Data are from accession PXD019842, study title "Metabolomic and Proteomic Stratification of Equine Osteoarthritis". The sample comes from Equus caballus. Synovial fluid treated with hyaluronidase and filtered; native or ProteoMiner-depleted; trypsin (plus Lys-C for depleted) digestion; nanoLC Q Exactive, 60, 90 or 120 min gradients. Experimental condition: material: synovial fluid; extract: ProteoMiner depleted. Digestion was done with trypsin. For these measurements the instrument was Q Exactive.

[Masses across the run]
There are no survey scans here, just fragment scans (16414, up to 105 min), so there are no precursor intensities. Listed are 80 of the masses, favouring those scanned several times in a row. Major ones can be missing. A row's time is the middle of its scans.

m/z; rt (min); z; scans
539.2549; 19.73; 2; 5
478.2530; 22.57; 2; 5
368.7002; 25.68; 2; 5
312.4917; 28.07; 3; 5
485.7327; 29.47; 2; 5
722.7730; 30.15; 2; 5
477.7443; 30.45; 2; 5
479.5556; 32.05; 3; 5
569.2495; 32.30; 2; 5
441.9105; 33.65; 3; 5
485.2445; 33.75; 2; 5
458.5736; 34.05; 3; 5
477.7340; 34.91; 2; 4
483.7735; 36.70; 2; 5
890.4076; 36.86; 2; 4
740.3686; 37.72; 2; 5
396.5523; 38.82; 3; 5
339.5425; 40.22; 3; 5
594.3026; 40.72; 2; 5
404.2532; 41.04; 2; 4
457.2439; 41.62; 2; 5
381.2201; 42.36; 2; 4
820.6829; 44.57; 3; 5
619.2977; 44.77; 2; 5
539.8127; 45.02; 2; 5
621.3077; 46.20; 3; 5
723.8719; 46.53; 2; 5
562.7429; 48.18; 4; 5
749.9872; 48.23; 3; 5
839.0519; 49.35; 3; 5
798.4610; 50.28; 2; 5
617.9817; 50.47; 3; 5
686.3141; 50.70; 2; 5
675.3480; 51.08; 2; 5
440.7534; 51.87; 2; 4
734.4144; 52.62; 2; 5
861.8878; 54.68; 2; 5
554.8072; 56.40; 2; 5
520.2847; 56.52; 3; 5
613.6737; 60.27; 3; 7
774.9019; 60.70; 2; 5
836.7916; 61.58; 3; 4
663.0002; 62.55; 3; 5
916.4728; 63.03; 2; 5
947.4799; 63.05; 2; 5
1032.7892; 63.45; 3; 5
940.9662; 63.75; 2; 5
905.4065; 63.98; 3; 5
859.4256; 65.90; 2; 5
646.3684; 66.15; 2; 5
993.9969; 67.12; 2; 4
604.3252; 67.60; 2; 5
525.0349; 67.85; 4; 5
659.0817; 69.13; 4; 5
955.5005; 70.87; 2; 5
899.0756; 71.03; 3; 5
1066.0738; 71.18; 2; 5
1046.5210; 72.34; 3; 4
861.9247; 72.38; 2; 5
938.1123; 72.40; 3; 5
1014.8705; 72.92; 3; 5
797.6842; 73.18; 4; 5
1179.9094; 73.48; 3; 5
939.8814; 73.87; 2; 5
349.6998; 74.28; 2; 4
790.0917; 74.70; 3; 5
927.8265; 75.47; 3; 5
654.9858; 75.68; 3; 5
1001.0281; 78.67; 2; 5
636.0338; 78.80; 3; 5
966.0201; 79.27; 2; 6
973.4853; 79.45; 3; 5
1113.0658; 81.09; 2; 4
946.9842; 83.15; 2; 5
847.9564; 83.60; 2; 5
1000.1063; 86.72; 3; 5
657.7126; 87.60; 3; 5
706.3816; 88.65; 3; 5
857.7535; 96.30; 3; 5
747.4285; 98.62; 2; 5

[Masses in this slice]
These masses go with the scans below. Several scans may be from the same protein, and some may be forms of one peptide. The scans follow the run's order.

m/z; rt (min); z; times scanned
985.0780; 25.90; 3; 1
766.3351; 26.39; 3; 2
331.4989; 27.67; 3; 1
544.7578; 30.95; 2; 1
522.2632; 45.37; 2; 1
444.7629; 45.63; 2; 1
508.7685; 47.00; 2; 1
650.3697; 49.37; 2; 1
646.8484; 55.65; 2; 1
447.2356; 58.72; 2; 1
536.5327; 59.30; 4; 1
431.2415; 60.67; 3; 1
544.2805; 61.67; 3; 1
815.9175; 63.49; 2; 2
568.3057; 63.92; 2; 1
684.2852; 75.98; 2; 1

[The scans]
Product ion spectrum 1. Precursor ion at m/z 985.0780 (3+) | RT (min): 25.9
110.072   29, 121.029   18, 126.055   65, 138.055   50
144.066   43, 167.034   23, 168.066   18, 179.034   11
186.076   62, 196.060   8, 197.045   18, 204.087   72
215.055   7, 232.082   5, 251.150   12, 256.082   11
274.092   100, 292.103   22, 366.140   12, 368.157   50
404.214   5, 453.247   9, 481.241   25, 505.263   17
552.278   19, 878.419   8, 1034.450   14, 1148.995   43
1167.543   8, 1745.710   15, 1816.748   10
Fragment ions: nothing assigned
Candidate: no peptide assigned

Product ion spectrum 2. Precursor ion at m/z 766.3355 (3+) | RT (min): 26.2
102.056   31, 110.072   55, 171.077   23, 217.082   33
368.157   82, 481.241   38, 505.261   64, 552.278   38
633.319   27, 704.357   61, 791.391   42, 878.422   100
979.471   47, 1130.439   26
Fragment ions: 102.056 is imm. E, 110.072 is imm. H, 217.082 is internal SE, 368.157 is b3, 481.241 is b4, 505.261 is y4, 552.278 is b5, 633.319 is y5, 704.357 is y6, 791.391 is y7, 878.422 is y8, 979.471 is y9, 1130.439 is b10
Candidate: TEHLASC(cam)SEDSTTSSAQTQEK
Probability correct: 99%
Source protein: Thiol proteinase inhibitor (KNG1, A0A5F5PUE2)

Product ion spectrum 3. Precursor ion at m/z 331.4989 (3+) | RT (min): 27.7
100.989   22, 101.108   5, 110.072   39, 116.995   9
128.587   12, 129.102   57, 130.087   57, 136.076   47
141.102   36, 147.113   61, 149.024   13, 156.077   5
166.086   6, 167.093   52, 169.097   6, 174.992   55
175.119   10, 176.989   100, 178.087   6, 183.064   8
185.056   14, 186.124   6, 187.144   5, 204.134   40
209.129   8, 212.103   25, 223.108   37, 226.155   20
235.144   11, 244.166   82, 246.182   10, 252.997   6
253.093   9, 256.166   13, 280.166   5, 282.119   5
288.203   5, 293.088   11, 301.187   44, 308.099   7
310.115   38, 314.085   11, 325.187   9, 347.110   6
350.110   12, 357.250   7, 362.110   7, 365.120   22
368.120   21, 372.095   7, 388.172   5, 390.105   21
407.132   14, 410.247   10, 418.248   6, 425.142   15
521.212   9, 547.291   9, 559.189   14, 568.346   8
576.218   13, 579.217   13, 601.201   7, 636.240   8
Fragment ions: 101.108 is imm. K, 110.072 is imm. H, 129.102 is y1-H2O, 130.087 is y1-NH3, 147.113 is y1, 226.155 is y2-H2O, 244.166 is y2, 256.166 is y5^2+, 282.119 is a3, 301.187 is y3, 310.115 is b3, 325.187 is internal GLPG, 407.132 is b4-H2O, 425.142 is b4, 568.346 is y6
Candidate: DGHDGLPGPK
Probability correct: 98%
Source protein: Adiponectin B (ADIB, A0A3B0ITF5)

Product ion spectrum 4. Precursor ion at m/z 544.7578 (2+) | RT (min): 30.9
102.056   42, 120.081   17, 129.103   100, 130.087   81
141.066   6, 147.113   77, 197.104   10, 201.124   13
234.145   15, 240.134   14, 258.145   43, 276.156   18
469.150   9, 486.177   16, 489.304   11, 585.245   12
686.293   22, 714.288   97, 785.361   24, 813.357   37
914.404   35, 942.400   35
Fragment ions: 102.056 is imm. E, 129.103 is y1-H2O, 130.087 is y1-NH3, 147.113 is y1, 258.145 is y2-H2O, 276.156 is y2, 469.150 is b4-NH3, 486.177 is b4, 585.245 is b5, 686.293 is a6, 714.288 is b6, 785.361 is a7, 813.357 is b7, 914.404 is a8, 942.400 is b8
Candidate: C(pyrocam)EGRVEVEK
Probability correct: 70%
Source protein: CD5 molecule like (CD5L, A0A9L0TP99), if the peptide is right

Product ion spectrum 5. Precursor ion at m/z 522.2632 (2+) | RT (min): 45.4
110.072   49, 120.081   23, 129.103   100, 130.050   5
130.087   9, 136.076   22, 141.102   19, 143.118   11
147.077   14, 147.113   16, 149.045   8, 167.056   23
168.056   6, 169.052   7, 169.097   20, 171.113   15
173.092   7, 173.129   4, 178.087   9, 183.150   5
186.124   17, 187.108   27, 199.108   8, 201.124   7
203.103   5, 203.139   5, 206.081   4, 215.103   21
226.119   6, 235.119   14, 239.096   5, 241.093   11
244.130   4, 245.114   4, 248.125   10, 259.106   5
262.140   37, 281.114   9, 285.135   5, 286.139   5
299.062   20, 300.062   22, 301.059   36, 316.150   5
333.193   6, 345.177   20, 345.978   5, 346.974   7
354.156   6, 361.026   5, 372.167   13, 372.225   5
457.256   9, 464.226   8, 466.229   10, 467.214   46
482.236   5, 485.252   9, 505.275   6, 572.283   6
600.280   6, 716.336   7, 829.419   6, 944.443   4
Fragment ions: 110.072 is imm. H, 120.081 is imm. F, 130.050 is y1-NH3, 147.077 is y1, 187.108 is a2, 215.103 is b2, 248.125 is y2, 316.150 is internal DLS, 345.177 is y3, 354.156 is internal SFH-H2O, 372.167 is internal SFH, 464.226 is y4-H2O, 482.236 is y4, 485.252 is internal LSFH, 716.336 is y6, 829.419 is y7, 944.443 is y8
Candidate: VDLSFHPTQ
Probability correct: 95%
Source protein: Alpha-2-macroglobulin (A2M, F6QAD8)

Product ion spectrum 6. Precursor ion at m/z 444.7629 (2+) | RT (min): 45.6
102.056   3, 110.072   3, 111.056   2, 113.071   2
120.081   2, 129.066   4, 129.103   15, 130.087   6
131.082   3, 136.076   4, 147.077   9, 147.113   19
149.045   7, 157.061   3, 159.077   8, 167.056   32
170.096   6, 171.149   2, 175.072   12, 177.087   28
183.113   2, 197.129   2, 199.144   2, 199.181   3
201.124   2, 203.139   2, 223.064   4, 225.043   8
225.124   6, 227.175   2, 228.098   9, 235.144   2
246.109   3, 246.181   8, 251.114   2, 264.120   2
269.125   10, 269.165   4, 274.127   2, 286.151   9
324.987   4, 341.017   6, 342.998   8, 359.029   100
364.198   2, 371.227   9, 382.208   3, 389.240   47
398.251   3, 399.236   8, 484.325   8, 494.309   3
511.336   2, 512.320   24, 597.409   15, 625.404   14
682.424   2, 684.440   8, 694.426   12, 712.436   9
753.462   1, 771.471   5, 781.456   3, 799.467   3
Fragment ions: 102.056 is a1, 159.077 is y2-H2O, 177.087 is y2, 246.109 is y3-H2O, 264.120 is y3, 269.125 is b2-NH3, 286.151 is b2, 382.208 is b3-NH3, 399.236 is b3, 484.325 is a4, 494.309 is b4-H2O, 512.320 is b4, 597.409 is a5, 625.404 is b5, 684.440 is a6, 694.426 is b6-H2O, 712.436 is b6, 771.471 is a7, 781.456 is b7-H2O, 799.467 is b7
Candidate: ERILLSSA
Probability correct: 99%
Source protein: Albumin (ALB, P35747)

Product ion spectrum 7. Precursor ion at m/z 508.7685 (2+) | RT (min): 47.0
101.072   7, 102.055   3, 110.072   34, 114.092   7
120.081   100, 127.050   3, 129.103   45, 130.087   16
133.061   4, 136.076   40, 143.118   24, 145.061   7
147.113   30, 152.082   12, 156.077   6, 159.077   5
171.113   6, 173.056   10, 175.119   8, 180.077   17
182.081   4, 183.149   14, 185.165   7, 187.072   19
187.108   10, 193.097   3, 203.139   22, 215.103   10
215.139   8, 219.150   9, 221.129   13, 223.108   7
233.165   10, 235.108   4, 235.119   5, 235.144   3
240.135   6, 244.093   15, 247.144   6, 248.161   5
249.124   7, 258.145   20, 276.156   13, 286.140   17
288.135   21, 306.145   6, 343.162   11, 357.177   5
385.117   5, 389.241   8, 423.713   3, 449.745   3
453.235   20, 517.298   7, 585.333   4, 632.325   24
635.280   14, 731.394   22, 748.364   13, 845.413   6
Fragment ions: 101.072 is imm. Q, 102.055 is imm. E, 129.103 is y1-H2O, 130.087 is y1-NH3, 145.061 is a2, 147.113 is y1, 173.056 is b2, 258.145 is a3, 276.156 is y2, 286.140 is b3, 343.162 is internal VDQ, 357.177 is internal DQL, 389.241 is y3, 517.298 is y4, 632.325 is y5, 731.394 is y6
Candidate: DGLVDQLEK
Probability correct: 99%
Source protein: Serpin family D member 1 (SERPIND1, F7BM31)

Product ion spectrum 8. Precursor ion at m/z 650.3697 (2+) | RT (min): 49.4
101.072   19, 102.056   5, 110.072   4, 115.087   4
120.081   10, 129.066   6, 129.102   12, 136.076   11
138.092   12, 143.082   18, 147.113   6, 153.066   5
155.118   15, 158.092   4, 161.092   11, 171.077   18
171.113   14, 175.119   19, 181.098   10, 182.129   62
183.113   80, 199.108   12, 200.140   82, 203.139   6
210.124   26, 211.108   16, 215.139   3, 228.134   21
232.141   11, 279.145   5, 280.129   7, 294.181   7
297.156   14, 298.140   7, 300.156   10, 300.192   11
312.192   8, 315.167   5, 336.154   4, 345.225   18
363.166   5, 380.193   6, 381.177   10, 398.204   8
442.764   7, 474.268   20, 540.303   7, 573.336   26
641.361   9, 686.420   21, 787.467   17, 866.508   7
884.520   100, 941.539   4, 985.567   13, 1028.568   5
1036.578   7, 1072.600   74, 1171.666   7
Fragment ions: 101.072 is a1, 102.056 is imm. E, 158.092 is y1-NH3, 171.113 is internal IG, 175.119 is y1, 181.098 is internal TP-H2O, 199.108 is internal TP, 200.140 is a2, 210.124 is b2-H2O, 211.108 is b2-NH3, 215.139 is internal TL, 228.134 is b2, 232.141 is y2, 294.181 is internal PTL-H2O, 297.156 is b3-H2O, 298.140 is b3-NH3, 300.156 is internal TPT, 312.192 is internal PTL, 315.167 is b3, 345.225 is y3, 398.204 is b4-H2O, 442.764 is y8^2+, 474.268 is y4, 540.303 is internal PTLVE, 573.336 is y5, 641.361 is p-H2O^2+, 686.420 is y6, 787.467 is y7, 866.508 is y8-H2O, 884.520 is y8, 985.567 is y9, 1072.600 is y10, 1171.666 is y11
Candidate: QVSTPTLVEIGR
Probability correct: 99%
Source protein: Albumin (ALB, P35747)

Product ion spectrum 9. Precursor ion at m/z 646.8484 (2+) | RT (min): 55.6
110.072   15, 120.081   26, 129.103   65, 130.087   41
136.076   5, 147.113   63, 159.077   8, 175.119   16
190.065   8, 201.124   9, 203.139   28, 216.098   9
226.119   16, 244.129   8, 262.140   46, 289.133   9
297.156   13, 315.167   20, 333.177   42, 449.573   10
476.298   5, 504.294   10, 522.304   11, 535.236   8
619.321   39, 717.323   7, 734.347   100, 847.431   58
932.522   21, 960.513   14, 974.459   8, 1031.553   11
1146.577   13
Fragment ions: 120.081 is imm. F, 129.103 is y1-H2O, 130.087 is y1-NH3, 147.113 is y1, 201.124 is internal SL, 244.129 is y2-H2O, 262.140 is y2, 315.167 is y3-H2O, 333.177 is y3, 476.298 is a4, 504.294 is b4, 619.321 is b5, 717.323 is b6-NH3, 734.347 is b6, 847.431 is b7, 932.522 is a8, 960.513 is b8, 1031.553 is b9, 1146.577 is b10
Candidate: RSLFN(deam)DLIADK
Probability correct: 99%
Source protein: Alpha-2-macroglobulin (A2M, F6QAD8)

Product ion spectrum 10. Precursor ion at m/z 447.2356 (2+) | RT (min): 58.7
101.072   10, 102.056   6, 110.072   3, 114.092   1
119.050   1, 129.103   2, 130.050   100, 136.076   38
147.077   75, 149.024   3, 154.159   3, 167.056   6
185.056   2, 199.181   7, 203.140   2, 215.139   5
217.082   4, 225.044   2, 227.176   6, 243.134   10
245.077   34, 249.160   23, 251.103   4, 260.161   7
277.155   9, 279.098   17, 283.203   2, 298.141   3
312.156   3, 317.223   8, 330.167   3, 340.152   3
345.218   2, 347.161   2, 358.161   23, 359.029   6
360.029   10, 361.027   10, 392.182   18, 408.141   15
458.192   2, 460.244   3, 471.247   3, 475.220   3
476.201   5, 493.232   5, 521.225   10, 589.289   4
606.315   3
Fragment ions: 101.072 is imm. Q, 102.056 is imm. E, 130.050 is y1-NH3, 136.076 is imm. Y, 147.077 is y1, 199.181 is internal LL-CO, 217.082 is internal DE-CO, 227.176 is internal LL, 243.134 is y2-NH3, 245.077 is internal DE, 249.160 is a2, 251.103 is internal YD-CO, 260.161 is y2, 277.155 is b2, 279.098 is internal YD, 340.152 is internal DEL-H2O, 358.161 is internal DEL, 392.182 is b3, 408.141 is internal YDE, 471.247 is internal DELL, 493.232 is a4, 521.225 is b4
Candidate: LYDELLQ
Probability correct: 95%
Source protein: Clusterin (CLU, Q29482)

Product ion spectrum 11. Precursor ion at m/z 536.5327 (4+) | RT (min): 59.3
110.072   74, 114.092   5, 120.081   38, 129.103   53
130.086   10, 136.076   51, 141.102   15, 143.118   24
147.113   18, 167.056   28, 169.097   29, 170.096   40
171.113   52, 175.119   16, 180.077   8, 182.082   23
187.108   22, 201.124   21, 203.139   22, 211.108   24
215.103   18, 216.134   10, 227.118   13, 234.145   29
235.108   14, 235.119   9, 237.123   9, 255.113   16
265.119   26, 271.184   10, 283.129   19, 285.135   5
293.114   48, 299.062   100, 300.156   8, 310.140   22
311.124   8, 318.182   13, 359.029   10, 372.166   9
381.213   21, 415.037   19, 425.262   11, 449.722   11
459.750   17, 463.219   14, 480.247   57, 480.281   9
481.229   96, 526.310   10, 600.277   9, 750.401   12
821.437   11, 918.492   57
Fragment ions: 110.072 is imm. H, 120.081 is imm. F, 175.119 is y1, 187.108 is a2, 215.103 is b2, 372.166 is internal SFH, 425.262 is y3, 459.750 is y8^2+, 463.219 is internal DLSF, 526.310 is y4, 750.401 is y6, 821.437 is y7, 918.492 is y8
Candidate: VDLSFHPTQSLPASHTHLR
Probability correct: 90%
Source protein: Alpha-2-macroglobulin (A2M, F6QAD8)

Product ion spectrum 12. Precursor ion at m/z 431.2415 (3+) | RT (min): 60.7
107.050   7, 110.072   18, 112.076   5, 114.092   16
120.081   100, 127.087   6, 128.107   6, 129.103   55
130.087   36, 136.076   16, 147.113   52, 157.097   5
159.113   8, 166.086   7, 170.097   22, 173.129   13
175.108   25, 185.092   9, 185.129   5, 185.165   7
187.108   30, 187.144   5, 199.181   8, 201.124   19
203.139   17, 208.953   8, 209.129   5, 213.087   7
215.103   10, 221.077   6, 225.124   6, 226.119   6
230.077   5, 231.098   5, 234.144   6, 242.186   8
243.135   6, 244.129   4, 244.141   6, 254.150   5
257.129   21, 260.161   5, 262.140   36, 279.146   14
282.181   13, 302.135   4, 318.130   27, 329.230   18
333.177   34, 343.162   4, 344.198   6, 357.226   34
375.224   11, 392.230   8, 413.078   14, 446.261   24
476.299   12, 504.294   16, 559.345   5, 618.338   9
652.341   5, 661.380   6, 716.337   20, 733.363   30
Compared with scan 9, the neutral mass is about 0.98 Da lighter. Shared peaks include that scan's b4, y1, y2 and y3. Moved by the same mass: that scan's b5 to 618.338, b6 to 733.363.
Fragment ions: 120.081 is imm. F, 129.103 is y1-H2O, 130.087 is y1-NH3, 147.113 is y1, 173.129 is internal SL-CO, 185.129 is internal IA, 201.124 is internal SL, 230.077 is internal ND, 244.129 is y2-H2O, 244.141 is b2, 262.140 is y2, 329.230 is a3, 333.177 is y3, 343.162 is internal NDL, 357.226 is b3, 446.261 is y4, 476.299 is a4, 504.294 is b4, 559.345 is y5, 618.338 is b5, 716.337 is b6-NH3, 733.363 is b6
Candidate: RSLFNDLIADK
Probability correct: 99%
Source protein: Alpha-2-macroglobulin (A2M, F6QAD8)

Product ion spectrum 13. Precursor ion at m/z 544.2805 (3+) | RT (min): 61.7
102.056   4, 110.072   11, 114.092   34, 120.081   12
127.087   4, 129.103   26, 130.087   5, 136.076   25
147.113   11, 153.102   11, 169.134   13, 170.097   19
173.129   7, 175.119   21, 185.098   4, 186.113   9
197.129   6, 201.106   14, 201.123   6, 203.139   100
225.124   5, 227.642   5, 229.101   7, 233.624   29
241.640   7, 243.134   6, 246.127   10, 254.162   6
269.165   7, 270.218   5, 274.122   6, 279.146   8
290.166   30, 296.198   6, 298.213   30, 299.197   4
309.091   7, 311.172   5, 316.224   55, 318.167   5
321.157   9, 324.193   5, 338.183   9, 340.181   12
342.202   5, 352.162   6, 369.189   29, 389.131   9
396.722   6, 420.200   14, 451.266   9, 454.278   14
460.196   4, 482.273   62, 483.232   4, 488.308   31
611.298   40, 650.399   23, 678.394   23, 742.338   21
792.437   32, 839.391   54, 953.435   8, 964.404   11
Fragment ions: 136.076 is imm. Y, 169.134 is internal PV-CO, 175.119 is y1, 185.098 is b3^2+, 197.129 is internal PV, 201.106 is internal PM-CO, 229.101 is internal PM, 241.640 is b4^2+, 246.127 is internal C(cam)I-CO, 254.162 is b2, 274.122 is internal C(cam)I, 290.166 is b5^2+, 311.172 is internal PVN, 321.157 is y2-NH3, 338.183 is y2, 352.162 is b3-NH3, 369.189 is b3, 389.131 is internal PMC(cam), 396.722 is b7^2+, 420.200 is y6^2+, 451.266 is y3, 454.278 is a4, 482.273 is b4, 611.298 is y4, 650.399 is a6, 678.394 is b6, 742.338 is y5, 792.437 is b7, 839.391 is y6, 953.435 is y7
Candidate: PRDIPVNPMC(cam)IYR
Probability correct: 99%
Source protein: Antithrombin-III (SERPINC1, A0A9L0S3J2)

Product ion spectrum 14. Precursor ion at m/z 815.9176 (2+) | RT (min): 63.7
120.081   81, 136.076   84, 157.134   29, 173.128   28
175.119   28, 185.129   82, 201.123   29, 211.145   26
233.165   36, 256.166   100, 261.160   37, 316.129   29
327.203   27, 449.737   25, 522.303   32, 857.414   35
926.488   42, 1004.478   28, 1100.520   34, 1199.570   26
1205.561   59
Fragment ions: 120.081 is imm. F, 136.076 is imm. Y, 157.134 is a2, 185.129 is b2, 256.166 is b3, 327.203 is b4, 522.303 is y4, 857.414 is y7, 1004.478 is y8, 1100.520 is y9-H2O, 1205.561 is y10
Candidate: LAAAVSNFGYDLYRA
Probability correct: 99%
Source protein: Serpin family F member 1 (SERPINF1, A0A9L0TIY3)

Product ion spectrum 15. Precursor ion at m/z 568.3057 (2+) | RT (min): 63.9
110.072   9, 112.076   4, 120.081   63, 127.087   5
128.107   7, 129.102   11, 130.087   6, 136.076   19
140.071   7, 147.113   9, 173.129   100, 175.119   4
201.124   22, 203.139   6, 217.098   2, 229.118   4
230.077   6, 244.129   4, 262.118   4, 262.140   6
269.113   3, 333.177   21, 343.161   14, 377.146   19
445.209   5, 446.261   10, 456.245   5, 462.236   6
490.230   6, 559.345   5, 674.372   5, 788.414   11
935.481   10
Against scan 12, this peptide measures about 156.11 Da lighter. Shared peaks include scan 12's y1, y2, y3, y4 and y5. Shifted by that mass: scan 12's b3 to 201.124 (b2 here), b5 to 462.236 (b4 here).
Fragment ions: 120.081 is imm. F, 129.102 is y1-H2O, 130.087 is y1-NH3, 147.113 is y1, 173.129 is a2, 201.124 is b2, 229.118 is internal DL, 230.077 is internal ND, 244.129 is y2-H2O, 262.118 is internal FN, 262.140 is y2, 333.177 is y3, 343.161 is internal NDL, 377.146 is internal FND, 445.209 is b4-NH3, 446.261 is y4, 456.245 is internal NDLI, 462.236 is b4, 490.230 is internal LFND, 559.345 is y5, 674.372 is y6, 788.414 is y7, 935.481 is y8
Candidate: SLFNDLIADK
Probability correct: 99%
Source protein: Alpha-2-macroglobulin (A2M, F6QAD8)

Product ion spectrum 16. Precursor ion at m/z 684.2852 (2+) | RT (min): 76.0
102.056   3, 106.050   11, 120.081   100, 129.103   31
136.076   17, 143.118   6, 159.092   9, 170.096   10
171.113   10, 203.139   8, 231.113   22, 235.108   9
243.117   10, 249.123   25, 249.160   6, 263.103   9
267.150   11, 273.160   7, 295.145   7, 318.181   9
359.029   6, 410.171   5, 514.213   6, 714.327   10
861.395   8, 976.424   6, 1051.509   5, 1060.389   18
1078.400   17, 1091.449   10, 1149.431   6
Fragment ions: 102.056 is a1, 106.050 is y1, 120.081 is imm. F, 235.108 is internal FS, 249.123 is a2, 263.103 is internal FD, 514.213 is y5, 714.327 is y7, 861.395 is y8, 976.424 is y9, 1060.389 is b9-H2O, 1078.400 is b9, 1091.449 is y10, 1149.431 is b10
Candidate: EFDDFSLSDALS and a sodium ion in place of a proton (+21.982 Da), position not fixed by the fragments
Probability correct: 90%
Source protein: Thiol proteinase inhibitor (KNG1, A0A5F5PUE2)

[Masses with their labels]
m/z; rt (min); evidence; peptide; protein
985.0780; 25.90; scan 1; not assigned; -
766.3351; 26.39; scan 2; TEHLASC(cam)SEDSTTSSAQTQEK; KNG1
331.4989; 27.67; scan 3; DGHDGLPGPK; ADIB
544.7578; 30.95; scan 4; C(pyrocam)EGRVEVEK (uncertain); CD5L, if the peptide is right
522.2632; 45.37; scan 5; VDLSFHPTQ; A2M
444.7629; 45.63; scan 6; ERILLSSA; ALB
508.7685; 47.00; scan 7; DGLVDQLEK; SERPIND1
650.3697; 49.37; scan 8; QVSTPTLVEIGR; ALB
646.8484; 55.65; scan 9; RSLFN(deam)DLIADK; A2M
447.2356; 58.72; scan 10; LYDELLQ; CLU
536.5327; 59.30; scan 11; VDLSFHPTQSLPASHTHLR; A2M
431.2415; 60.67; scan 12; RSLFNDLIADK; A2M
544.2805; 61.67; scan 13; PRDIPVNPMC(cam)IYR; SERPINC1
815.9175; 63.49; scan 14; LAAAVSNFGYDLYRA; SERPINF1
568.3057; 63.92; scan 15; SLFNDLIADK; A2M
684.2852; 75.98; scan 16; EFDDFSLSDALS plus a sodium ion in place of a proton (+21.982 Da), site not determined; KNG1

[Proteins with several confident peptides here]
- Scans 2 and 16: 2 peptides of Thiol proteinase inhibitor (KNG1, A0A5F5PUE2). These scans cover residues 533-553 and 642-653 of its 653 residues.
- Scans 5, 9, 11, 12 and 15: 4 peptides of Alpha-2-macroglobulin (A2M, F6QAD8). These scans cover residues 71-81 and 570-588 of its 1467 residues.
- Scans 6 and 8: 2 peptides of Albumin (ALB, P35747). These scans cover residues 210-217 and 440-451 of its 607 residues.